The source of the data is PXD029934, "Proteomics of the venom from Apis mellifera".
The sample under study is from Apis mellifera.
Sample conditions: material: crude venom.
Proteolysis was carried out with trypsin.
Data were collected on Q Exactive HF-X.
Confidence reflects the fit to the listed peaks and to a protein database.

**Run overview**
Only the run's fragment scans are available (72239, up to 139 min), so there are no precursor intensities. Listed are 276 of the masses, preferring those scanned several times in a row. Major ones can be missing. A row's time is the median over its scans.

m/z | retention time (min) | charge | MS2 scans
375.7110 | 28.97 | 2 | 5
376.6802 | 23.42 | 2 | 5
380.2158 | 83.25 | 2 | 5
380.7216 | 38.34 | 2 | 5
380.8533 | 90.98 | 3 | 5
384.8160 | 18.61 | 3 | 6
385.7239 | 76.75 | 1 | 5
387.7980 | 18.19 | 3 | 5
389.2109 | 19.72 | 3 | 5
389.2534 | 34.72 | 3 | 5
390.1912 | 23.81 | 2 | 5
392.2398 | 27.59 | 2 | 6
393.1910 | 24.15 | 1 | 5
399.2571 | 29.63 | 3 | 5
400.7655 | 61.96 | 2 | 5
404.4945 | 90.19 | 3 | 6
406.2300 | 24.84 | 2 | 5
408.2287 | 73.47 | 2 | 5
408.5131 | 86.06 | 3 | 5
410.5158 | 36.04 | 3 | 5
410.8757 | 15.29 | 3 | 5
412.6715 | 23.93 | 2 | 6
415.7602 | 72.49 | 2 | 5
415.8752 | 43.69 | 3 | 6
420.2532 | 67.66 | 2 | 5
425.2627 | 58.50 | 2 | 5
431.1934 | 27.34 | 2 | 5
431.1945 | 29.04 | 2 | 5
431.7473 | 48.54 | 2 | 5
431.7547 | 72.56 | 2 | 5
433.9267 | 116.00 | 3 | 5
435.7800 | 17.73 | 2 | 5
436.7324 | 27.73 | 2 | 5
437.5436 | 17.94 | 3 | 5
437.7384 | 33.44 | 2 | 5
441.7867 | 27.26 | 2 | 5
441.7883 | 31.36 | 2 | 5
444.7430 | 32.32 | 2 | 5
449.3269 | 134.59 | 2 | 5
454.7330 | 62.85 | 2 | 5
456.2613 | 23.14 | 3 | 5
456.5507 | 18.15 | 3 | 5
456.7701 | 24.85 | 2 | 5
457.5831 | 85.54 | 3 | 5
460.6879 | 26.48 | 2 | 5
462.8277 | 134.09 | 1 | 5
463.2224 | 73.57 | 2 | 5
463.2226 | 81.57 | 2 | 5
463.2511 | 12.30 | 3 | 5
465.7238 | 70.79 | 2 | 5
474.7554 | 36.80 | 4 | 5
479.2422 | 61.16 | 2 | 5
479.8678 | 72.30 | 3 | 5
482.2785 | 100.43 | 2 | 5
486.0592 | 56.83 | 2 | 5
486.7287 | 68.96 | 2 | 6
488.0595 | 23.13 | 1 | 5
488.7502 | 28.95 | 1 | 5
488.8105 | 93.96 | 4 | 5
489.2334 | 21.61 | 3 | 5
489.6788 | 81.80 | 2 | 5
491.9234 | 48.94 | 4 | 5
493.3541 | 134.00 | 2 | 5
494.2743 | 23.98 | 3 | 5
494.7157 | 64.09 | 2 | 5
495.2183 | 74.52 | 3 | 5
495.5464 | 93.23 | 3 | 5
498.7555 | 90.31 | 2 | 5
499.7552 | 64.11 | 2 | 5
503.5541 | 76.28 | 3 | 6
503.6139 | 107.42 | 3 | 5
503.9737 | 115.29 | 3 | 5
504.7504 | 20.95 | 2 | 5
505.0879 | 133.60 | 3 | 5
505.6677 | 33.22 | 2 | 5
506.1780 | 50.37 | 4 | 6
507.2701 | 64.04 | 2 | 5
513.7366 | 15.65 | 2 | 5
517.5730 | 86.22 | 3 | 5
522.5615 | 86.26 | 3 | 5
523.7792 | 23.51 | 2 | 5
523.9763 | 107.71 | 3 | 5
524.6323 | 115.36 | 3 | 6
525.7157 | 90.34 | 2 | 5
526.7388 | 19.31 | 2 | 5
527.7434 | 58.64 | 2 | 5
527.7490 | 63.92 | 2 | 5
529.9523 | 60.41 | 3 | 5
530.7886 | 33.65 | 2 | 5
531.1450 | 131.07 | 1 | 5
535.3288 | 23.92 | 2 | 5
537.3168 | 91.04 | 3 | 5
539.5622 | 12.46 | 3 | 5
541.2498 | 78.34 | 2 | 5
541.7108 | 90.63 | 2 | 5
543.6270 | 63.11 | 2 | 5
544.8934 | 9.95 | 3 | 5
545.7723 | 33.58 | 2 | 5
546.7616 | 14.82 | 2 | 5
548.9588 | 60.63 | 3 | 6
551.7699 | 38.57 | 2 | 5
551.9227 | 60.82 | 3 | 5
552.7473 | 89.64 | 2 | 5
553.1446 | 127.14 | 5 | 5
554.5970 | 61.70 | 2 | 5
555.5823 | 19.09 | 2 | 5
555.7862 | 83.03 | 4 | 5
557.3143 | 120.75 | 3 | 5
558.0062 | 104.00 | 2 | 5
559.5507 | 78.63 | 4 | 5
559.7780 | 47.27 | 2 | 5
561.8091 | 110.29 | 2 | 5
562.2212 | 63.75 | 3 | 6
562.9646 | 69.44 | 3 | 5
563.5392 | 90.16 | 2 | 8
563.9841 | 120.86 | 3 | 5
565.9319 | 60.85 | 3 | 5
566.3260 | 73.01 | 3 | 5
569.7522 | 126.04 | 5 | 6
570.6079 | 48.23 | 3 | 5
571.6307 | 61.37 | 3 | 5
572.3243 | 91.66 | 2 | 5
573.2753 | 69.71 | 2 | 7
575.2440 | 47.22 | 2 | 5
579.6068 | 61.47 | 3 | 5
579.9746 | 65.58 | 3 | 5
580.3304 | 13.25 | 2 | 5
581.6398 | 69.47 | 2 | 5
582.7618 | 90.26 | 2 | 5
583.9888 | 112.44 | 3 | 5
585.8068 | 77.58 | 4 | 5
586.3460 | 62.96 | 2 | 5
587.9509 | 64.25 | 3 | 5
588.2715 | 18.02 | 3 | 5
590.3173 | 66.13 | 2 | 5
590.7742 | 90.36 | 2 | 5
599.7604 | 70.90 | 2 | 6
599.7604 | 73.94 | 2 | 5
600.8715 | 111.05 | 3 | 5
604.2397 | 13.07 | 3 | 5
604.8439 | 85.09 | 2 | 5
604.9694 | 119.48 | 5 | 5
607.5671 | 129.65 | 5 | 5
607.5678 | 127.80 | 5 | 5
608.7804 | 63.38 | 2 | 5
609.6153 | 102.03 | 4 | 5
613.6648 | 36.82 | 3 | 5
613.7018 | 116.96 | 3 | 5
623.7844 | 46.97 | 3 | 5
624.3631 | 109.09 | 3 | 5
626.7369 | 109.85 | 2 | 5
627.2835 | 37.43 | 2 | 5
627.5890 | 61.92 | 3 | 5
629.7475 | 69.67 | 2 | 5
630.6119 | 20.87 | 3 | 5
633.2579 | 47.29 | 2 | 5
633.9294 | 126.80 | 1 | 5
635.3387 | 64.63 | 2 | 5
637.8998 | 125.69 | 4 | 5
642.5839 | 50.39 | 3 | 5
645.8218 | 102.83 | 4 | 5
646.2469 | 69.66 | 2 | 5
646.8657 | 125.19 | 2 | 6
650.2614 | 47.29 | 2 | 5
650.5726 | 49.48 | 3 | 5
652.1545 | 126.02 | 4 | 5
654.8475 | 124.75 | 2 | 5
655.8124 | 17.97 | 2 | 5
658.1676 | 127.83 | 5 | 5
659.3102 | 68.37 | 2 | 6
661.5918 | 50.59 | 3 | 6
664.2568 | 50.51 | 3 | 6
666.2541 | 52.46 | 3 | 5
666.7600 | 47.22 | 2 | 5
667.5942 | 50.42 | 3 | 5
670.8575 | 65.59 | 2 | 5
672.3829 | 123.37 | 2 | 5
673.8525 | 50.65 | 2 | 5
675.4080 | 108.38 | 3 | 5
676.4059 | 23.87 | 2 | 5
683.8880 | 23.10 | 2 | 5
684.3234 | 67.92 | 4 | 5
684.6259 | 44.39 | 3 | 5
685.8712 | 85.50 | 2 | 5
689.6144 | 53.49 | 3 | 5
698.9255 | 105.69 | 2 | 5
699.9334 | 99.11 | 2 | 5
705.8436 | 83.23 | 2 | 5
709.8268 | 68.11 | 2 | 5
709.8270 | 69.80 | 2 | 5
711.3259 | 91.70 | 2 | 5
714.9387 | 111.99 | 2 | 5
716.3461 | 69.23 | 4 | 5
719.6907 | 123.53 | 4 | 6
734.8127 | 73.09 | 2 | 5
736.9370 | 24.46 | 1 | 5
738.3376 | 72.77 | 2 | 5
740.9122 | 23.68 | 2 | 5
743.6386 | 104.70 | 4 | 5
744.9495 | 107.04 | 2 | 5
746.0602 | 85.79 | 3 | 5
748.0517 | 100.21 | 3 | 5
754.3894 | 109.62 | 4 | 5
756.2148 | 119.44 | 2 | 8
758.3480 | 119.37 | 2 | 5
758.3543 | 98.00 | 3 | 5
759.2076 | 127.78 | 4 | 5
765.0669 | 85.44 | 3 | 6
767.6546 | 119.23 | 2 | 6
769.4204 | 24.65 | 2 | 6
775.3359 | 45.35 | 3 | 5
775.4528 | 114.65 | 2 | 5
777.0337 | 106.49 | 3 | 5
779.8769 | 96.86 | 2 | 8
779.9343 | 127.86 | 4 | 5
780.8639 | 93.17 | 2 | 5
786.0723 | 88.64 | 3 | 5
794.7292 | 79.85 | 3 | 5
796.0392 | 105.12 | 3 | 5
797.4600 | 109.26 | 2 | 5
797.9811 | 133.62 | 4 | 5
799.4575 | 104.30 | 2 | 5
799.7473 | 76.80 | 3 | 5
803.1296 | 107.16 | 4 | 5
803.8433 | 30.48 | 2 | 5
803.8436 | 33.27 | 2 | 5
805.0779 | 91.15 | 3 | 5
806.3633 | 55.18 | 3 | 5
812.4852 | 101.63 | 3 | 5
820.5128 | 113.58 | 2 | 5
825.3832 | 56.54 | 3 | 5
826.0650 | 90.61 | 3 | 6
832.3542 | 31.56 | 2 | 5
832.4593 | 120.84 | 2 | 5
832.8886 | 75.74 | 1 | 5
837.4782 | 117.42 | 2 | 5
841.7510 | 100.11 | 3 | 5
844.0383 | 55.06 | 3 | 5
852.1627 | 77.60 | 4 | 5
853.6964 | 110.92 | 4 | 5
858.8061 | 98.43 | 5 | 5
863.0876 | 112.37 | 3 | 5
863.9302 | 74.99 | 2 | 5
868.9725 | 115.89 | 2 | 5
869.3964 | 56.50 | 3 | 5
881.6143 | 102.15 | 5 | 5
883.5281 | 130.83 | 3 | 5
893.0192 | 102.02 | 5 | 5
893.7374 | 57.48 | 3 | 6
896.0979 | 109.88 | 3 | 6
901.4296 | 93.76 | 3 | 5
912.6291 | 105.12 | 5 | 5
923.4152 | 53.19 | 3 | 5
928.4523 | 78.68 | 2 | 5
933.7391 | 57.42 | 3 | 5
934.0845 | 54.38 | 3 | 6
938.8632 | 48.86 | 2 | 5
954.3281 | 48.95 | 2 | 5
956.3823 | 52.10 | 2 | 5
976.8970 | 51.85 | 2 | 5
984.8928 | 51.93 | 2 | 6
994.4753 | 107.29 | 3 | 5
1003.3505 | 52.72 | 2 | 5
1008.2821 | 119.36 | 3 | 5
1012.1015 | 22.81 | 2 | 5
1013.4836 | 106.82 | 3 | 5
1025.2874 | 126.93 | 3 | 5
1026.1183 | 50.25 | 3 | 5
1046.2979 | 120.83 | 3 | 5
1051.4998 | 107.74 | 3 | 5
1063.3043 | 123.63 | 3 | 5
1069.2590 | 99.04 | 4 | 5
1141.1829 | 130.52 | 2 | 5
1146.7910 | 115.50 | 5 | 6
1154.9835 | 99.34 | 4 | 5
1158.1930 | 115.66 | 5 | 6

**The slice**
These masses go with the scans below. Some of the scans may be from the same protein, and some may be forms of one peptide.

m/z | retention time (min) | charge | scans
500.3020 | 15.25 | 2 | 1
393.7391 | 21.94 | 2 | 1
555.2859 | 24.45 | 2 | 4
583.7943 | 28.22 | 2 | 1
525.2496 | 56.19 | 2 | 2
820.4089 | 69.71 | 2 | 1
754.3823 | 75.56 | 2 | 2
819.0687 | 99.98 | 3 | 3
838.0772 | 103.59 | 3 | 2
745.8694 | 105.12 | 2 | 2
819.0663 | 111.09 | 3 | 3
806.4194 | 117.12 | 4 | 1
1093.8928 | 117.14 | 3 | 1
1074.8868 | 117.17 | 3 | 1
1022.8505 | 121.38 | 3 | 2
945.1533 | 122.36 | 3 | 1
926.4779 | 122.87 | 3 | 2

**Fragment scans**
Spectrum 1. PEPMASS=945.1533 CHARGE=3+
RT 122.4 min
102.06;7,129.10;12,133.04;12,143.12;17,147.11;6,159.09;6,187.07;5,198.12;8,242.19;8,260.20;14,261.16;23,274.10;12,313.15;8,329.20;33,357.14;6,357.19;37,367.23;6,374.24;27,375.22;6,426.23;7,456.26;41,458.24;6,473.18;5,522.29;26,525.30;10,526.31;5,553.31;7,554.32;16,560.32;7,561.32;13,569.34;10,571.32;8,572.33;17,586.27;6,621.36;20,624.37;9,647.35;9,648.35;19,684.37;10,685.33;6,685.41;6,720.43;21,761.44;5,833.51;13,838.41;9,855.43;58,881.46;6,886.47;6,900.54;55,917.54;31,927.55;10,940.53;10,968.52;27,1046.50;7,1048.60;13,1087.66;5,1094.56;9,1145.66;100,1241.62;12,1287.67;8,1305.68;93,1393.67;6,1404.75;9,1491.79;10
Likeliest peptide: [+57.0215]-LWVLDNGISGETSVC[+57.0215]PSQIVVFDLK [medium, 70%] or anything else [very low, 30%]
From: Major royal jelly protein 9 (Mrjp9, A0A7M6W880), if the peptide is right
Fragment annotation: imm E = 102.06, y1-H2O+ = 129.10, imm C(cam) = 133.04, a1+ = 143.12, y1+ = 147.11, imm W = 159.09, int GE = 187.07, y2-H2O+ = 242.19, y2+ = 260.20, int SGE = 274.10, int PSQ = 313.15, a2+ = 329.20, b2+ = 357.19, int PSQI = 426.23, b3+ = 456.26, int C[+57.0215]PSQ = 473.18, y4+ = 522.29, int PSQIV = 525.30, b4+ = 569.34, y5+ = 621.36, int PSQIVV = 624.37, b5+ = 684.37, y6+ = 720.43, y7+ = 833.51, b7-NH3+ = 838.41, b7+ = 855.43, a8+ = 940.53, b8+ = 968.52, y9+ = 1048.60, b10-H2O+ = 1094.56, y10+ = 1145.66, b11+ = 1241.62, y11-H2O+ = 1287.67, y11+ = 1305.68, y12+ = 1404.75, y13+ = 1491.79

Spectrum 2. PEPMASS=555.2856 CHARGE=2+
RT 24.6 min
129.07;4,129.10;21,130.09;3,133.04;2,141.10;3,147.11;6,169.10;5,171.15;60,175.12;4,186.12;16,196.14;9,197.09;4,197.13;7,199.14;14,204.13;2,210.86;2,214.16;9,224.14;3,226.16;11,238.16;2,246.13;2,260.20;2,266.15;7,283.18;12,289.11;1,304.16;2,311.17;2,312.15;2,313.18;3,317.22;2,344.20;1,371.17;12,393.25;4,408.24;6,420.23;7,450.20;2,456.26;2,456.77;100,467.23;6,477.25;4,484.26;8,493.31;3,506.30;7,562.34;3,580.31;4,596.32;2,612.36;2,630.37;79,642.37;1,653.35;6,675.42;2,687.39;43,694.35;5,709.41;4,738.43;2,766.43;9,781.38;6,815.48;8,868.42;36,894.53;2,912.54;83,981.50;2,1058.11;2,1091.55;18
Likeliest peptide: QISSNIYER [fairly high, 90%]
From: Major royal jelly protein 9 (Mrjp9, A0A7M6W880)
Fragment annotation: y1+ = 175.12, a2+ = 214.16, b2-H2O+ = 224.14, y2+ = 304.16, b3-H2O+ = 311.17, b3-NH3+ = 312.15, y3-NH3+ = 450.20, y3+ = 467.23, y4+ = 580.31, y5+ = 694.35, y6+ = 781.38, y7+ = 868.42, y8+ = 981.50

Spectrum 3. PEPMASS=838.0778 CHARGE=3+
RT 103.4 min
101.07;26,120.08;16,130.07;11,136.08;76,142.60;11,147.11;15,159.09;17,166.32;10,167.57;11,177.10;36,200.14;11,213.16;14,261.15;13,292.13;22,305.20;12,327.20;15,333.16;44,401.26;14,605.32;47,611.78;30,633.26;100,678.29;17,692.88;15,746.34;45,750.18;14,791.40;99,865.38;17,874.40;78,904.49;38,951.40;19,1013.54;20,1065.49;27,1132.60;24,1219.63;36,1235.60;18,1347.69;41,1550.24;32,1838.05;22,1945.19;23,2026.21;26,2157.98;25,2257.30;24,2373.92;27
Likeliest peptide: [+57.0215]-FQANDIQYQGASDILWTQASAK [medium, 75%] or anything else [very low, 25%]
From: Major royal jelly protein 9 (Mrjp9, A0A7M6W880), if the peptide is right
Fragment annotation: imm Q = 101.07, imm F = 120.08, imm Y = 136.08, y1+ = 147.11, imm W = 159.09, a1+ = 177.10, y2-H2O+ = 200.14, int QY = 292.13, b2+ = 333.16, y6+ = 605.32, b5+ = 633.26, b6+ = 746.34, y7+ = 791.40, b7+ = 874.40, y8+ = 904.49, y10+ = 1132.60, y11+ = 1219.63, y13+ = 1347.69

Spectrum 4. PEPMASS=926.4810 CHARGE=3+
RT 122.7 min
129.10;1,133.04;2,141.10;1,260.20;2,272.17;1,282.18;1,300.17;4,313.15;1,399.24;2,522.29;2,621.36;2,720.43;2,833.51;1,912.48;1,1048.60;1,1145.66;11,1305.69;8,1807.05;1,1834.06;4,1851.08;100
Likeliest peptide: LWVLDNGISGETSVC[+57.0215]PSQIVVFDLK selected as M+1 [low, 50%] or LWVLDN[+0.9840]GISGETSVC[+57.0215]PSQIVVFDLK [very low, 35%] or anything else [very low, 15%]
From: Major royal jelly protein 9 (Mrjp9, A0A7M6W880)
Fragment annotation, assuming the first: y1-H2O+ = 129.10, imm C(cam) = 133.04, y2+ = 260.20, a2+ = 272.17, b2+ = 300.17, int PSQ = 313.15, b3+ = 399.24, y4+ = 522.29, y5+ = 621.36, y6+ = 720.43, y7+ = 833.51, y9+ = 1048.60, y10+ = 1145.66, y11+ = 1305.69

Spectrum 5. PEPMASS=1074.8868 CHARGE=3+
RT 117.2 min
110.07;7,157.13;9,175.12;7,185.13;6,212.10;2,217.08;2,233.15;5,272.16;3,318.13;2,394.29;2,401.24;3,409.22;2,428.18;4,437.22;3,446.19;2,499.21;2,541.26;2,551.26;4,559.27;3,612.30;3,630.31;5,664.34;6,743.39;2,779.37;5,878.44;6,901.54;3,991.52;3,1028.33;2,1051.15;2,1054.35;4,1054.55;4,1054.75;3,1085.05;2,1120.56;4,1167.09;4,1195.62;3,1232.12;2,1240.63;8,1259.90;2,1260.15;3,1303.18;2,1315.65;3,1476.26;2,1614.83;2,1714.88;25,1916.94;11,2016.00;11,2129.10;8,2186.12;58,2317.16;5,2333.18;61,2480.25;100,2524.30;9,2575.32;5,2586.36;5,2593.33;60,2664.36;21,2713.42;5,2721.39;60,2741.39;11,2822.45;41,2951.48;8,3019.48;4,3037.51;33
Likeliest peptide: AISETGALFFGLVSDTALGC[+57.0215]WNENRPLKR [high, 99%]
From: Major royal jelly protein 9 (Mrjp9, A0A7M6W880)
Fragment annotation: a2+ = 157.13, y1+ = 175.12, b2+ = 185.13, int SE = 217.08, b3+ = 272.16, int SET = 318.13, b6-H2O+ = 541.26, b6+ = 559.27, b7-H2O+ = 612.30, b7+ = 630.31, b8+ = 743.39, y19-NH3++ = 1085.05, y20++ = 1167.09, y21-NH3++ = 1232.12, y21++ = 1240.63, y26++ = 1476.26, y14+ = 1714.88, y16+ = 1916.94, y17+ = 2016.00, y18+ = 2129.10, y19+ = 2186.12, y20+ = 2333.18, y21+ = 2480.25, y22-H2O+ = 2575.32, y22+ = 2593.33, y23+ = 2664.36, y24+ = 2721.39, y25+ = 2822.45, y26+ = 2951.48

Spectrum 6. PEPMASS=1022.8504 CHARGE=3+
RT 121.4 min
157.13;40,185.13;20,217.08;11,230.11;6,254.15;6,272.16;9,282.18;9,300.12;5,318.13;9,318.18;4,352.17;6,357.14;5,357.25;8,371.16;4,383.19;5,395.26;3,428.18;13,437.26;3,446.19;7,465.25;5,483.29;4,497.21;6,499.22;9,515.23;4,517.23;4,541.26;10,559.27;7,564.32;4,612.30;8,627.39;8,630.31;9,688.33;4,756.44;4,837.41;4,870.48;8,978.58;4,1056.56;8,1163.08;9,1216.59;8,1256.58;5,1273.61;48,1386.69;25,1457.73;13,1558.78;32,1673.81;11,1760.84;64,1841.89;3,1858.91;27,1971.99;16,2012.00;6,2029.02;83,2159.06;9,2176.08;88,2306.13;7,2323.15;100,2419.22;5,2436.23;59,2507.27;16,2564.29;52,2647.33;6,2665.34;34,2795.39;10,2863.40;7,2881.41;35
Relative to scan 5, the neutral mass is about 156.11 Da lighter. The peaks in common include that scan's b2+, b3+, b6+ and b7+. Shifted by that mass: scan 5's y14+ to 1558.78 (y13+ here), y16+ to 1760.84 (y15+ here), y26+ to 2795.39 (y25+ here).
Likeliest peptide: AISETGALFFGLVSDTALGC[+57.0215]WNENRPLK [high, 99%]
From: Major royal jelly protein 9 (Mrjp9, A0A7M6W880)
Fragment annotation: a2+ = 157.13, b2+ = 185.13, int TGA = 230.11, b3-H2O+ = 254.15, b3+ = 272.16, int SET-H2O = 300.12, int SET = 318.13, int FGL = 318.18, int FFG = 352.17, y3+ = 357.25, b4-H2O+ = 383.19, int LFFG = 465.25, int LGC[+57.0215]W = 517.23, b6-H2O+ = 541.26, b6+ = 559.27, b7-H2O+ = 612.30, y5+ = 627.39, b7+ = 630.31, y6+ = 756.44, y14++ = 837.41, y7+ = 870.48, y8+ = 1056.56, y9+ = 1216.59, y10-NH3+ = 1256.58, y10+ = 1273.61, y11+ = 1386.69, y12+ = 1457.73, y13+ = 1558.78, y14+ = 1673.81, y15+ = 1760.84, y16-H2O+ = 1841.89, y18-H2O+ = 2012.00, y19-H2O+ = 2159.06, y20-H2O+ = 2306.13, y21-H2O+ = 2419.22, y25+ = 2795.39

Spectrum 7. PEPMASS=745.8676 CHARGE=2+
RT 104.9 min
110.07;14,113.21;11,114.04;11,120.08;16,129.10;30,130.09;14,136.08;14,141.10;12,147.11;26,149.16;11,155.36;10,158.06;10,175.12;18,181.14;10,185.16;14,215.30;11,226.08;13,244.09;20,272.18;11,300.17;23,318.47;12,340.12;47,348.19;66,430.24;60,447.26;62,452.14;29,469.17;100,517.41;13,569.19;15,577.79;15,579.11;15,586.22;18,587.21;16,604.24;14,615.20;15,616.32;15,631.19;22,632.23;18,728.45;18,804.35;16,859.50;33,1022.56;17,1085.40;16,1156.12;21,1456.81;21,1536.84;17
Likeliest peptide: [-17.0265]-QNNEYIWIVSNK [high, 99%]
From: Major royal jelly protein 9 (Mrjp9, A0A7M6W880)
Fragment annotation: y1-H2O+ = 129.10, y1-NH3+ = 130.09, imm Y = 136.08, y1+ = 147.11, b2+ = 226.08, int NE = 244.09, int IW-CO = 272.18, int IW = 300.17, b3+ = 340.12, y3+ = 348.19, y4+ = 447.26, b4-NH3+ = 452.14, b4+ = 469.17, a5+ = 604.24, b5-NH3+ = 615.20, b5+ = 632.23, y7+ = 859.50, y8+ = 1022.56

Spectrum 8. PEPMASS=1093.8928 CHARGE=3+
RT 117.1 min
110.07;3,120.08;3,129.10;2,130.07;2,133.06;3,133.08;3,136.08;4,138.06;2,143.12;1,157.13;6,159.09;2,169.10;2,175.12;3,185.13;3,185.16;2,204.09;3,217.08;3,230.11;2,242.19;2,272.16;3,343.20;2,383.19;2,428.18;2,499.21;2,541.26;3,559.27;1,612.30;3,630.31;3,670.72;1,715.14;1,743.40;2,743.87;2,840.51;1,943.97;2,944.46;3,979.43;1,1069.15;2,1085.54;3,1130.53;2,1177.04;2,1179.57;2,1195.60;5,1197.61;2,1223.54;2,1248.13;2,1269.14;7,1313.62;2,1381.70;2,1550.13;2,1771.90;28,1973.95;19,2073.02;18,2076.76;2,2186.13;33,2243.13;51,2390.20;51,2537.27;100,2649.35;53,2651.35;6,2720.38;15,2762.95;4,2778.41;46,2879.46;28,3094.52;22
Relative to scan 5, the neutral mass is about 57.02 Da heavier. Shared peaks include scan 5's b2+, b3+, b6+, b7+, b8+ and y1+. Moved by the same mass: that scan's y14+ to 1771.90, y16+ to 1973.95, y17+ to 2073.02, y18+ to 2186.13, y19+ to 2243.13.
Likeliest peptide: AISETGALFFGLVSDTALGC[+57.0215]WNENRPLK[+57.0215]R [low, 60%] or AISETGALFFGLVSDTALGC[+57.0215]WNE[+57.0215]NRPLKR [very low, 10%] or anything else [very low, 30%]
From: Major royal jelly protein 9 (Mrjp9, A0A7M6W880), if the peptide is right
Fragment annotation, assuming the first: imm F = 120.08, a2+ = 157.13, imm W = 159.09, y1+ = 175.12, b2+ = 185.13, int SE = 217.08, int TGA = 230.11, b3+ = 272.16, int TGAL = 343.20, b4-H2O+ = 383.19, b6-H2O+ = 541.26, b6+ = 559.27, b7-H2O+ = 612.30, b7+ = 630.31, b8+ = 743.40, y11++ = 743.87, y6+ = 840.51, y15++ = 943.97, y20++ = 1195.60, y21++ = 1269.14, y14+ = 1771.90, y16+ = 1973.95, y17+ = 2073.02, y18+ = 2186.13, y19+ = 2243.13, y20+ = 2390.20, y21+ = 2537.27, y24+ = 2778.41, y25+ = 2879.46

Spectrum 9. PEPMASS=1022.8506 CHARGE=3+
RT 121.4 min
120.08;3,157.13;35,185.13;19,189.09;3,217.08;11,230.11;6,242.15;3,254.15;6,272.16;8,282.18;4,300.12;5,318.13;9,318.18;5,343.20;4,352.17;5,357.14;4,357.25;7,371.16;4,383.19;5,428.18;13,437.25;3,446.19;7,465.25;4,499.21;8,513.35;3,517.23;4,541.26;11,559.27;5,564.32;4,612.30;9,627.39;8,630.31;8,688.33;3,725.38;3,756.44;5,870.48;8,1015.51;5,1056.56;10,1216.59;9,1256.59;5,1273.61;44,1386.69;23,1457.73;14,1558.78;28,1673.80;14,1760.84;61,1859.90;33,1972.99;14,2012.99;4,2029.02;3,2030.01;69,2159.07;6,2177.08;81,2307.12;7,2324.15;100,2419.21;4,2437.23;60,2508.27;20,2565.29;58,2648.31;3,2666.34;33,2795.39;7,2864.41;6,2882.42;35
The same precursor as scan 6 and at about the same time. The peaks in common include that scan's y9+, y10+, y11+, y12+, y13+, y14+, y15+ and y25+.
Likeliest peptide: AISETGALFFGLVSDTALGC[+57.0215]WNENRPLK [high, 99%]
From: Major royal jelly protein 9 (Mrjp9, A0A7M6W880)
Fragment annotation: imm F = 120.08, a2+ = 157.13, b2+ = 185.13, int SE-CO = 189.09, int SE = 217.08, int TGA = 230.11, int GAL = 242.15, b3-H2O+ = 254.15, b3+ = 272.16, int SET-H2O = 300.12, int SET = 318.13, int FGL = 318.18, int TGAL = 343.20, int FFG = 352.17, y3+ = 357.25, b4-H2O+ = 383.19, int LFFG = 465.25, y4+ = 513.35, int LGC[+57.0215]W = 517.23, b6-H2O+ = 541.26, b6+ = 559.27, b7-H2O+ = 612.30, y5+ = 627.39, b7+ = 630.31, b8-H2O+ = 725.38, y6+ = 756.44, y7+ = 870.48, y18++ = 1015.51, y8+ = 1056.56, y9+ = 1216.59, y10-NH3+ = 1256.59, y10+ = 1273.61, y11+ = 1386.69, y12+ = 1457.73, y13+ = 1558.78, y14+ = 1673.80, y15+ = 1760.84, y16+ = 1859.90, y17+ = 1972.99, y18-NH3+ = 2012.99, y18+ = 2030.01, y19-H2O+ = 2159.07, y19+ = 2177.08, y20-NH3+ = 2307.12, y20+ = 2324.15, y21-H2O+ = 2419.21, y21+ = 2437.23, y22+ = 2508.27, y23+ = 2565.29, y24-H2O+ = 2648.31, y24+ = 2666.34, y25+ = 2795.39, y26-H2O+ = 2864.41, y26+ = 2882.42

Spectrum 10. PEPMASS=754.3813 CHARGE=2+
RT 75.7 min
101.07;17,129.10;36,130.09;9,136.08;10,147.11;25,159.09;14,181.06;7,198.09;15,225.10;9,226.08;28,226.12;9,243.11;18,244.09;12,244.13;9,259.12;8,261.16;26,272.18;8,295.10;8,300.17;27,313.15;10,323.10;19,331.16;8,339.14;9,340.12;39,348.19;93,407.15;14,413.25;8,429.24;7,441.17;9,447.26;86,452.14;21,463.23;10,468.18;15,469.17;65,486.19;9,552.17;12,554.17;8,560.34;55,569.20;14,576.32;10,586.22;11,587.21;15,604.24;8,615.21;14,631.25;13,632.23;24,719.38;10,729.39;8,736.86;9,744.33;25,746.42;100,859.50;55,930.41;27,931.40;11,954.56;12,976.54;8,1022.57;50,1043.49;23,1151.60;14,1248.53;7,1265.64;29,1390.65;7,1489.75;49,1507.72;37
Relative to scan 7, this peptide measures about 17.03 Da heavier. Shared peaks include scan 7's y1+, y3+, y4+, y7+ and y8+. Shifted by that mass: scan 7's b2+ to 243.11, b4+ to 486.19.
Likeliest peptide: QNNEYIWIVSNK [high, 99%]
From: Major royal jelly protein 9 (Mrjp9, A0A7M6W880)
Fragment annotation: a1+ = 101.07, y1-H2O+ = 129.10, y1-NH3+ = 130.09, imm Y = 136.08, y1+ = 147.11, imm W = 159.09, b2-H2O+ = 225.10, b2-NH3+ = 226.08, b2+ = 243.11, int NE = 244.09, y2-NH3+ = 244.13, y2+ = 261.16, int IW-CO = 272.18, int IW = 300.17, y3-NH3+ = 331.16, b3-H2O+ = 339.14, b3-NH3+ = 340.12, y3+ = 348.19, int NEY = 407.15, int IWI = 413.25, y4-H2O+ = 429.24, y4+ = 447.26, int YIW = 463.23, b4-H2O+ = 468.18, b4-NH3+ = 469.17, b4+ = 486.19, y5+ = 560.34, int YIWI = 576.32, b5-H2O+ = 631.25, b5-NH3+ = 632.23, y6-NH3+ = 729.39, b6-H2O+ = 744.33, y6+ = 746.42, y7+ = 859.50, b7-H2O+ = 930.41, b7-NH3+ = 931.40, y8+ = 1022.57, b8-H2O+ = 1043.49, y9+ = 1151.60, y10+ = 1265.64

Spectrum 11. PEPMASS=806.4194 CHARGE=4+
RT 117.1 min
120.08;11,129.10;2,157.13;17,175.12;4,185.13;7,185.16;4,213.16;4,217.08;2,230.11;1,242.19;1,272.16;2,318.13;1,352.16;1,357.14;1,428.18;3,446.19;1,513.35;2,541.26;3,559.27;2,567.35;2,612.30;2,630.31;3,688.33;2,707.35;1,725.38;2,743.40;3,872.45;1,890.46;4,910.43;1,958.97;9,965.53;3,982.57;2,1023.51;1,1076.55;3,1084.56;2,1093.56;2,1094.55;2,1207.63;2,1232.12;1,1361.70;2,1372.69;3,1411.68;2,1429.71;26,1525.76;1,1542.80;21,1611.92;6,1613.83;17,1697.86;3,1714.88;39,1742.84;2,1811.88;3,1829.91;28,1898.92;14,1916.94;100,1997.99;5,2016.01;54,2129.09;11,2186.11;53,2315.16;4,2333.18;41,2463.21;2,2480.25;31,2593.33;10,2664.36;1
The same neutral mass as scan 5, in a different charge state and at about the same time. Recurring here: that scan's y16+, y17+, y18+, y19+, y20+, y21+, y22+ and y23+.
Likeliest peptide: AISETGALFFGLVSDTALGC[+57.0215]WNENRPLKR [high, 99%]
From: Major royal jelly protein 9 (Mrjp9, A0A7M6W880)
Fragment annotation: imm F = 120.08, a2+ = 157.13, y1+ = 175.12, b2+ = 185.13, int LV-CO = 185.16, int LV = 213.16, int SE = 217.08, int TGA = 230.11, int LK = 242.19, b3+ = 272.16, int SET = 318.13, int FFG = 352.16, y4+ = 513.35, b6-H2O+ = 541.26, b6+ = 559.27, b7-H2O+ = 612.30, b7+ = 630.31, b8-H2O+ = 725.38, b8+ = 743.40, b9-H2O+ = 872.45, b9+ = 890.46, y16++ = 958.97, b11-H2O+ = 1076.55, y19-H2O++ = 1084.56, y19++ = 1093.56, b11+ = 1094.55, b12+ = 1207.63, y21-NH3++ = 1232.12, y10+ = 1372.69, y11+ = 1429.71, y12-NH3+ = 1525.76, y12+ = 1542.80, y13+ = 1613.83, y14-NH3+ = 1697.86, y14+ = 1714.88, y15+ = 1829.91, y16-H2O+ = 1898.92, y16+ = 1916.94, y17-H2O+ = 1997.99, y17+ = 2016.01, y18+ = 2129.09, y19+ = 2186.11, y20-H2O+ = 2315.16, y20+ = 2333.18, y21-NH3+ = 2463.21, y21+ = 2480.25, y22+ = 2593.33, y23+ = 2664.36

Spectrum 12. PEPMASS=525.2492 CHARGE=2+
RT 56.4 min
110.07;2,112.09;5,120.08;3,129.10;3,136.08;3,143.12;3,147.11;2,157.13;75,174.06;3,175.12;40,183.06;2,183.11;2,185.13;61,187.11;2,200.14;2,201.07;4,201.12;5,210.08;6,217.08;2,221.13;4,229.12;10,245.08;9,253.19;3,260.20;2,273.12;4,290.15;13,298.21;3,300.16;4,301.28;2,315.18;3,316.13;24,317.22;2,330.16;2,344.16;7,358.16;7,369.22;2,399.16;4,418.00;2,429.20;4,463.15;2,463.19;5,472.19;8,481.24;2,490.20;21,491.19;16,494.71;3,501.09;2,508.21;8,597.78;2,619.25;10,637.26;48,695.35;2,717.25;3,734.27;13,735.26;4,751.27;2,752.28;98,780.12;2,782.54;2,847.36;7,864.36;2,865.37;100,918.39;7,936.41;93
Likeliest peptide: IAIDEW[+31.9898]DR [fairly high, 90%]
From: Major royal jelly protein 9 (Mrjp9, A0A7M6W880)
Fragment annotation: imm R-NH3 = 112.09, a2+ = 157.13, y1+ = 175.12, b2+ = 185.13, int ID-CO = 201.12, int DE-CO = 217.08, int ID = 229.12, int DE = 245.08, y2-NH3+ = 273.12, y2+ = 290.15, b3+ = 298.21, int AID = 300.16, int IDE = 358.16, int AIDE = 429.20, int DEW[+31.9898] = 463.15, y3-H2O+ = 490.20, y3-NH3+ = 491.19, y3+ = 508.21, y4-H2O+ = 619.25, y4+ = 637.26, y5-H2O+ = 734.27, y5-NH3+ = 735.26, y5+ = 752.28, y6-H2O+ = 847.36, y6+ = 865.37, y7-H2O+ = 918.39, y7+ = 936.41

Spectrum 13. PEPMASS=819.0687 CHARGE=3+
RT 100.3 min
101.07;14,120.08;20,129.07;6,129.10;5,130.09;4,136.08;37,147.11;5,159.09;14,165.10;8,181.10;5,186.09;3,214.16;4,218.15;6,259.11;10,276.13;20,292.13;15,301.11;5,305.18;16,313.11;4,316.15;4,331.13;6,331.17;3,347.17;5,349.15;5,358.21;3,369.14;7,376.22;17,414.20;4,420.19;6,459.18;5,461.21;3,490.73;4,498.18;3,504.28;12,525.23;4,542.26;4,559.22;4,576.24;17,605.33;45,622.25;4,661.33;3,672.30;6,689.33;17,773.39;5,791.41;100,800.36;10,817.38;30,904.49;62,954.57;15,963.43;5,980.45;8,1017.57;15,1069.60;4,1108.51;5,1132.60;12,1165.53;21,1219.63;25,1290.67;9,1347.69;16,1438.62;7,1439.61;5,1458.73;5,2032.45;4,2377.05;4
Likeliest peptide: FQANDIQYQGASDILWTQASAK [high, 99%]
From: Major royal jelly protein 9 (Mrjp9, A0A7M6W880)
Fragment annotation: imm Q = 101.07, imm F = 120.08, int GA = 129.07, y1-H2O+ = 129.10, y1-NH3+ = 130.09, imm Y = 136.08, y1+ = 147.11, imm W = 159.09, int AN = 186.09, y2+ = 218.15, b2-NH3+ = 259.11, b2+ = 276.13, int QY = 292.13, int AND = 301.11, y3+ = 305.18, int SDI = 316.15, int GASD = 331.13, b3+ = 347.17, int YQG = 349.15, y4-H2O+ = 358.21, y4+ = 376.22, int ANDI = 414.20, int QYQ = 420.19, b4+ = 461.21, y5+ = 504.28, b5-NH3+ = 559.22, b5+ = 576.24, y6+ = 605.33, a6+ = 661.33, b6-NH3+ = 672.30, b6+ = 689.33, y7-H2O+ = 773.39, y7+ = 791.41, b7-NH3+ = 800.36, b7+ = 817.38, y8+ = 904.49, b8-NH3+ = 963.43, b8+ = 980.45, y9+ = 1017.57, b9+ = 1108.51, y10+ = 1132.60, b10+ = 1165.53, y11+ = 1219.63, y12+ = 1290.67, y13+ = 1347.69, b13+ = 1438.62, y14-NH3+ = 1458.73

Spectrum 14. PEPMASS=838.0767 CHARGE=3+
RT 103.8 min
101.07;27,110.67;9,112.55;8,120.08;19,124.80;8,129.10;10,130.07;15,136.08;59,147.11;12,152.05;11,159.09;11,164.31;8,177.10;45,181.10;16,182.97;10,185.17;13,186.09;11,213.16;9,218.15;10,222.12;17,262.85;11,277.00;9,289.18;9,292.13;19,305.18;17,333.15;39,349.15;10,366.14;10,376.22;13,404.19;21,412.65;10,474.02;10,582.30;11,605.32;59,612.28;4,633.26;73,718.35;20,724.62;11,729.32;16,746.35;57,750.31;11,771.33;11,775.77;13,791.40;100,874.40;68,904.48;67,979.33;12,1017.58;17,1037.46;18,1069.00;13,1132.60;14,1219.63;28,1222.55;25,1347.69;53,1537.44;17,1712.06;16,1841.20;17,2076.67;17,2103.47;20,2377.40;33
Compared with scan 13, the neutral mass is about 57.02 Da heavier. The peaks in common include that scan's y4+, y6+, y7+, y8+, y9+, y10+, y11+ and y13+. Moved by the same mass: scan 13's b2+ to 333.15, b3+ to 404.19, b5+ to 633.26, b6+ to 746.35, b7+ to 874.40.
Likeliest peptide: [+57.0215]-FQANDIQYQGASDILWTQASAK [medium, 70%] or anything else [very low, 30%]
From: Major royal jelly protein 9 (Mrjp9, A0A7M6W880), if the peptide is right
Fragment annotation: imm Q = 101.07, imm F = 120.08, y1-H2O+ = 129.10, imm Y = 136.08, y1+ = 147.11, imm W = 159.09, a1+ = 177.10, int AN = 186.09, y2+ = 218.15, int QY = 292.13, y3+ = 305.18, b2+ = 333.15, int YQG = 349.15, y4+ = 376.22, b3+ = 404.19, y6+ = 605.32, b5+ = 633.26, a6+ = 718.35, b6-NH3+ = 729.32, b6+ = 746.35, y7+ = 791.40, b7+ = 874.40, y8+ = 904.48, y9+ = 1017.58, b8+ = 1037.46, y10+ = 1132.60, y11+ = 1219.63, b10+ = 1222.55, y13+ = 1347.69

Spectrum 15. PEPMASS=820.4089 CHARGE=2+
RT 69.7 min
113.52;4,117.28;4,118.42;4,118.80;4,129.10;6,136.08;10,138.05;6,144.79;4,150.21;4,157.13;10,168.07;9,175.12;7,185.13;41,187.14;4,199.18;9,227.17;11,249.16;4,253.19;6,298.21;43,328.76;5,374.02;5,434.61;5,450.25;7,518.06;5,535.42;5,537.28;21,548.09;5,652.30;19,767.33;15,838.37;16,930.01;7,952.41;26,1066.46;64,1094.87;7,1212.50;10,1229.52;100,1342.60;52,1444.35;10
Likeliest peptide: ALIIYNNADDSFQR [high, 99%]
From: Major royal jelly protein 9 (Mrjp9, A0A7M6W880)
Fragment annotation: imm Y = 136.08, a2+ = 157.13, y1+ = 175.12, b2+ = 185.13, int LI-CO = 199.18, int LI = 227.17, b3+ = 298.21, y3+ = 450.25, y4+ = 537.28, y5+ = 652.30, y6+ = 767.33, y7+ = 838.37, y8+ = 952.41, y9+ = 1066.46, y10-NH3+ = 1212.50, y10+ = 1229.52, y11+ = 1342.60

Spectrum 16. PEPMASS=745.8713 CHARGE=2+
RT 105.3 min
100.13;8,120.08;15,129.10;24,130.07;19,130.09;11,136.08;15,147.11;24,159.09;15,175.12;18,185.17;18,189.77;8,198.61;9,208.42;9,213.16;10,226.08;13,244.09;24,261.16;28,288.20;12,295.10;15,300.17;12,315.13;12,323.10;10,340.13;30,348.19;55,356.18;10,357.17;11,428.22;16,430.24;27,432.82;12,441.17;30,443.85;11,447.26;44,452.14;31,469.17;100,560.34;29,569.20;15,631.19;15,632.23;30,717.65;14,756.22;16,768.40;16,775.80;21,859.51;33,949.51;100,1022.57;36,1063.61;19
Same precursor as scan 7 and at about the same time. Recurring here: that scan's b3+, b4+, b5+, y1+, y3+, y4+, y7+ and y8+.
Likeliest peptide: [-17.0265]-QNNEYIWIVSNK [high, 99%]
From: Major royal jelly protein 9 (Mrjp9, A0A7M6W880)
Fragment annotation: y1-H2O+ = 129.10, y1-NH3+ = 130.09, imm Y = 136.08, y1+ = 147.11, imm W = 159.09, int IV-CO = 185.17, int IV = 213.16, b2+ = 226.08, int NE = 244.09, y2+ = 261.16, int IW = 300.17, b3-NH3+ = 323.10, b3+ = 340.13, y3+ = 348.19, a4+ = 441.17, y4+ = 447.26, b4-NH3+ = 452.14, b4+ = 469.17, y5+ = 560.34, b5+ = 632.23, y7+ = 859.51, y8+ = 1022.57

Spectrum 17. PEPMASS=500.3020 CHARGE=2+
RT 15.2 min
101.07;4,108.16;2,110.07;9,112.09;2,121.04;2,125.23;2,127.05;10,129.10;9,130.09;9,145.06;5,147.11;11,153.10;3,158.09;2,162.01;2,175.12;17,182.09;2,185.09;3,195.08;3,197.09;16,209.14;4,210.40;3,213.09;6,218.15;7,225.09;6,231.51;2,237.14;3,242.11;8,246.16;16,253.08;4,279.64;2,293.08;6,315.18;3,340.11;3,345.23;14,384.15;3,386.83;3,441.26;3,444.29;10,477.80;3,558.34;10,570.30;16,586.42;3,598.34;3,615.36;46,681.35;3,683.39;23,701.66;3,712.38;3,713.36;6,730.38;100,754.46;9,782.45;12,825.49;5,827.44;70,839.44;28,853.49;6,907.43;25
Likeliest peptide: unidentified

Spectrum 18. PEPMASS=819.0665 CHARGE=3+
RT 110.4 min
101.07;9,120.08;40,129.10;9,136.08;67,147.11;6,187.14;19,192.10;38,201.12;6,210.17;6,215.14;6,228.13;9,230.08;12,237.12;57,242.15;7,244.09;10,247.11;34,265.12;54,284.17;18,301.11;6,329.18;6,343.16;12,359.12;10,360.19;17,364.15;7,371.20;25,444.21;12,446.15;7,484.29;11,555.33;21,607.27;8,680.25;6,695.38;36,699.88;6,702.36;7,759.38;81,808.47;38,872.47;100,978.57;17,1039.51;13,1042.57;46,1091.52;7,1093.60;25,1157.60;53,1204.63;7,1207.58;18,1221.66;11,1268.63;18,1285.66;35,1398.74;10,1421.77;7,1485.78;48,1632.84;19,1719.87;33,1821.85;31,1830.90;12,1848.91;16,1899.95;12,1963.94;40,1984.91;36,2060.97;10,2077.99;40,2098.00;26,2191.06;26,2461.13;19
Likeliest peptide: YTINDESFSLQDGILGM[+15.9949]ALSHK [high, 99%]
From: Major royal jelly protein 9 (Mrjp9, A0A7M6W880)
Fragment annotation: imm Q = 101.07, imm F = 120.08, y1-H2O+ = 129.10, imm Y = 136.08, y1+ = 147.11, int TI-CO = 187.14, int SL = 201.12, int TI = 215.14, int IN = 228.13, int ND = 230.08, a2+ = 237.12, int LQ = 242.15, int QD = 244.09, b2-H2O+ = 247.11, b2+ = 265.12, y2+ = 284.17, int QDG = 301.11, int TIN = 329.18, int IND = 343.16, int NDE = 359.12, b3-H2O+ = 360.19, int ESF = 364.15, y3+ = 371.20, int TIND = 444.21, int NDES = 446.15, y4+ = 484.29, y5+ = 555.33, b5+ = 607.27, y7-CH4SO+ = 695.38, y13++ = 699.88, y6+ = 702.36, y7+ = 759.38, y8-CH4SO+ = 808.47, y8+ = 872.47, y10-CH4SO+ = 978.57, y10+ = 1042.57, y11-CH4SO+ = 1093.60, y11+ = 1157.60, y12-CH4SO+ = 1221.66, y12-NH3+ = 1268.63, y12+ = 1285.66, y13+ = 1398.74, y14-CH4SO+ = 1421.77, y14+ = 1485.78, y15+ = 1632.84, y16+ = 1719.87, y17-H2O+ = 1830.90, y17+ = 1848.91, y18-CH4SO+ = 1899.95, y18+ = 1963.94, y19-NH3+ = 2060.97, y19+ = 2077.99, y20+ = 2191.06

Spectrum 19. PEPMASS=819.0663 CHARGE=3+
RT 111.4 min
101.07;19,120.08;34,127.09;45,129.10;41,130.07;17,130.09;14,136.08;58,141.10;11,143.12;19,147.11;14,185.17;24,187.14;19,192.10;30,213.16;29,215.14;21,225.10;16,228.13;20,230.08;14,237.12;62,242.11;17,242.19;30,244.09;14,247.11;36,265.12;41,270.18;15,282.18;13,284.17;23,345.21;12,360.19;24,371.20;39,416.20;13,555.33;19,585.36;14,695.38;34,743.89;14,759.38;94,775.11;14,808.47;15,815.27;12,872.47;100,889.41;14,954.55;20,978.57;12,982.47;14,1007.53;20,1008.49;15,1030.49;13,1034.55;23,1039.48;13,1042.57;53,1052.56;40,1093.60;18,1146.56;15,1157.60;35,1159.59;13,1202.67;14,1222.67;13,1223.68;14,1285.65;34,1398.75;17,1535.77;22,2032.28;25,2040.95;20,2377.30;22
Same precursor as scan 18. Shared peaks include that scan's y3+, y5+, y7+, y8+, y10+, y11+, y12+ and y13+.
Likeliest peptide: YTINDESFSLQDGILGM[+15.9949]ALSHK [high, 99%]
From: Major royal jelly protein 9 (Mrjp9, A0A7M6W880)
Fragment annotation: imm Q = 101.07, imm F = 120.08, y1-H2O+ = 129.10, y1-NH3+ = 130.09, imm Y = 136.08, y1+ = 147.11, int TI-CO = 187.14, int TI = 215.14, int SH = 225.10, int IN = 228.13, int ND = 230.08, a2+ = 237.12, int QD = 244.09, b2-H2O+ = 247.11, b2+ = 265.12, y2+ = 284.17, b3-H2O+ = 360.19, y3+ = 371.20, y5+ = 555.33, y7-CH4SO+ = 695.38, y7+ = 759.38, y8-CH4SO+ = 808.47, y8+ = 872.47, y10-CH4SO+ = 978.57, y18++ = 982.47, y19-H2O++ = 1030.49, y19++ = 1039.48, y10+ = 1042.57, y11-CH4SO+ = 1093.60, y21++ = 1146.56, y11+ = 1157.60, y12+ = 1285.65, y13+ = 1398.75

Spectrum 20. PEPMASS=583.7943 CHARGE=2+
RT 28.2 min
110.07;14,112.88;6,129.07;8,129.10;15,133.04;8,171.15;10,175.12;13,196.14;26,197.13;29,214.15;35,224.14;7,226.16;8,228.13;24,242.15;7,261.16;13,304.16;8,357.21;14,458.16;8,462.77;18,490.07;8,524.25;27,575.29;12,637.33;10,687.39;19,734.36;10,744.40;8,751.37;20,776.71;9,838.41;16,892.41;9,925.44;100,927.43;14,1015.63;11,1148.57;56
Compared with scan 2, this peptide measures about 57.02 Da heavier. Shared peaks include scan 2's y1+. Moved by the same mass: scan 2's y3+ to 524.25, y4+ to 637.33, y5+ to 751.37, y6+ to 838.41, y7+ to 925.44.
Likeliest peptide: QISSNIYE[+57.0215]R [low, 60%] or anything else [low, 40%]
From: Major royal jelly protein 9 (Mrjp9, A0A7M6W880), if the peptide is right
Fragment annotation: y1+ = 175.12, a2+ = 214.15, b2-H2O+ = 224.14, int NI = 228.13, b2+ = 242.15, y3+ = 524.25, y4+ = 637.33, y5+ = 751.37, y6+ = 838.41, y7+ = 925.44

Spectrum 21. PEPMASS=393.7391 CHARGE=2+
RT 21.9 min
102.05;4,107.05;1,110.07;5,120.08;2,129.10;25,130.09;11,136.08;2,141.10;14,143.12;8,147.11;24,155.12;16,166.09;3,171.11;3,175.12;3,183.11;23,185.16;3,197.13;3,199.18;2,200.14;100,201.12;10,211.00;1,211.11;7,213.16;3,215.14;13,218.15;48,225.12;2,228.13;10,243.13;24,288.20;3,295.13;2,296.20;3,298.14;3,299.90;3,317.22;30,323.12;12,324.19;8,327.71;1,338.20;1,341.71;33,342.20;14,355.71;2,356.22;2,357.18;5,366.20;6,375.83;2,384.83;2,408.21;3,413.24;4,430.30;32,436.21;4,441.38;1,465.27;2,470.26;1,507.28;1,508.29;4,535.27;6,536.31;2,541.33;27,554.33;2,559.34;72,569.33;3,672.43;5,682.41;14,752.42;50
Likeliest peptide: NIEIVAK [high, 99%]
From: Major royal jelly protein 9 (Mrjp9, A0A7M6W880)
Fragment annotation: imm E = 102.05, y1-H2O+ = 129.10, y1-NH3+ = 130.09, int VA-CO = 143.12, y1+ = 147.11, int VA = 171.11, int IV-CO = 185.16, a2+ = 200.14, y2-NH3+ = 201.12, b2-NH3+ = 211.11, int IV = 213.16, int IE-CO = 215.14, y2+ = 218.15, int IE-H2O = 225.12, b2+ = 228.13, int IE = 243.13, y3+ = 317.22, int EIV-H2O = 324.19, y6-H2O++ = 327.71, int IEI-H2O = 338.20, int EIV = 342.20, int IEI = 356.22, b3+ = 357.18, int EIVA = 413.24, y4+ = 430.30, b4+ = 470.26, y5-H2O+ = 541.33, y5+ = 559.34, b5+ = 569.33, y6+ = 672.43

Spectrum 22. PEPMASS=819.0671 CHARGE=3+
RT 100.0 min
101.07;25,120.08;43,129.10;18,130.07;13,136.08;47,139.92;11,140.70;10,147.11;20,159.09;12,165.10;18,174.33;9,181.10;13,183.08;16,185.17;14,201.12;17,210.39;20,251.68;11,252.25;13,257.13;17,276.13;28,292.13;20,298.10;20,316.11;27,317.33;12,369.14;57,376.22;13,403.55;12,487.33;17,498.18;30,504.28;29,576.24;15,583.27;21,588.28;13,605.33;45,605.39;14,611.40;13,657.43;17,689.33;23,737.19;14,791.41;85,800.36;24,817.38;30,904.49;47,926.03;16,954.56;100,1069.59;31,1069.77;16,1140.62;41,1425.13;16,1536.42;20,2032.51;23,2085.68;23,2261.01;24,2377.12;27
Same precursor as scan 13 and at about the same time. The peaks in common include that scan's b6+, b7+, y1+, y4+, y5+, y6+, y7+ and y8+.
Likeliest peptide: FQANDIQYQGASDILWTQASAK [fairly high, 90%]
From: Major royal jelly protein 9 (Mrjp9, A0A7M6W880)
Fragment annotation: imm Q = 101.07, imm F = 120.08, y1-H2O+ = 129.10, imm Y = 136.08, y1+ = 147.11, imm W = 159.09, y2-NH3+ = 201.12, int QGA = 257.13, b2+ = 276.13, y4+ = 376.22, y5+ = 504.28, b5+ = 576.24, y6+ = 605.33, b6+ = 689.33, y7+ = 791.41, b7-NH3+ = 800.36, b7+ = 817.38, y8+ = 904.49

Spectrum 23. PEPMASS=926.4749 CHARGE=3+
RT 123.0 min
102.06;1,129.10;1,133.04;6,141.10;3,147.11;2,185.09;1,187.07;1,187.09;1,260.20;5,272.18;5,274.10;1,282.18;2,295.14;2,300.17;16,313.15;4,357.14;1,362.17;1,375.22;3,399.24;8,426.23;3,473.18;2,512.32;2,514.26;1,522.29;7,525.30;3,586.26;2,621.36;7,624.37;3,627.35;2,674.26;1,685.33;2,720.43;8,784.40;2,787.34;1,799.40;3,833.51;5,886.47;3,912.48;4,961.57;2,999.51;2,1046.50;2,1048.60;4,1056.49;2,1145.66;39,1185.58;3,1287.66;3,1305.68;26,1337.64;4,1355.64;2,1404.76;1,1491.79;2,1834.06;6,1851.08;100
Likeliest peptide: LWVLDN[+0.9840]GISGETSVC[+57.0215]PSQIVVFDLK [fairly high, 95%]
From: Major royal jelly protein 9 (Mrjp9, A0A7M6W880)
Fragment annotation: imm E = 102.06, y1-H2O+ = 129.10, imm C(cam) = 133.04, y1+ = 147.11, int PS = 185.09, int GE = 187.07, y2+ = 260.20, a2+ = 272.18, int SGE = 274.10, int PSQ-H2O = 295.14, b2+ = 300.17, int PSQ = 313.15, int VFD = 362.17, y3+ = 375.22, b3+ = 399.24, int PSQI = 426.23, int C[+57.0215]PSQ = 473.18, b4+ = 512.32, int WVLD = 514.26, y4+ = 522.29, int PSQIV = 525.30, y5+ = 621.36, int PSQIVV = 624.37, b5+ = 627.35, y6+ = 720.43, b7+ = 799.40, y7+ = 833.51, b8+ = 912.48, y8+ = 961.57, b9+ = 999.51, y9+ = 1048.60, y10+ = 1145.66, b11+ = 1185.58, y11+ = 1305.68, b13-H2O+ = 1355.64, y12+ = 1404.76, y13+ = 1491.79

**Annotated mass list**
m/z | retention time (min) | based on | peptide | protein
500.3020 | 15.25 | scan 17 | unlabelled | -
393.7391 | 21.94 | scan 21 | NIEIVAK | Mrjp9
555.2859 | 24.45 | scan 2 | QISSNIYER | Mrjp9
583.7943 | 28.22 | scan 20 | QISSNIYE[+57.0215]R (uncertain) | Mrjp9, if the peptide is right
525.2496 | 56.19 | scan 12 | IAIDEW[+31.9898]DR | Mrjp9
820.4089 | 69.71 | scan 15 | ALIIYNNADDSFQR | Mrjp9
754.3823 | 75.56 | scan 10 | QNNEYIWIVSNK | Mrjp9
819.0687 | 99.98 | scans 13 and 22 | FQANDIQYQGASDILWTQASAK | Mrjp9
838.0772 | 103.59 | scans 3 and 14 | [+57.0215]-FQANDIQYQGASDILWTQASAK (uncertain) | Mrjp9, if the peptide is right
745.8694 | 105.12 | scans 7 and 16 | [-17.0265]-QNNEYIWIVSNK | Mrjp9
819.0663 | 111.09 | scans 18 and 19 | YTINDESFSLQDGILGM[+15.9949]ALSHK | Mrjp9
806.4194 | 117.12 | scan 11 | AISETGALFFGLVSDTALGC[+57.0215]WNENRPLKR | Mrjp9
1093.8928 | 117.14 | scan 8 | AISETGALFFGLVSDTALGC[+57.0215]WNENRPLK[+57.0215]R (uncertain) | Mrjp9, if the peptide is right
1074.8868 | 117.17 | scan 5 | AISETGALFFGLVSDTALGC[+57.0215]WNENRPLKR | Mrjp9
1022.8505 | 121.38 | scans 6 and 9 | AISETGALFFGLVSDTALGC[+57.0215]WNENRPLK | Mrjp9
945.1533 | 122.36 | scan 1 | [+57.0215]-LWVLDNGISGETSVC[+57.0215]PSQIVVFDLK (uncertain) | Mrjp9, if the peptide is right
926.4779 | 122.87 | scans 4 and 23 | LWVLDN[+0.9840]GISGETSVC[+57.0215]PSQIVVFDLK | Mrjp9

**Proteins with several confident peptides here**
- Scans 2, 4, 5, 6, 7, 9, 10, 11, 12, 13, 15, 16, 18, 19, 21, 22 and 23: 10 peptides of Major royal jelly protein 9 (Mrjp9, A0A7M6W880). These scans cover residues 128-160, 209-222, 237-258, 285-335, 337-343 and 359-379 of its 423 residues. Scans 1, 3, 8, 14 and 20 may belong here too.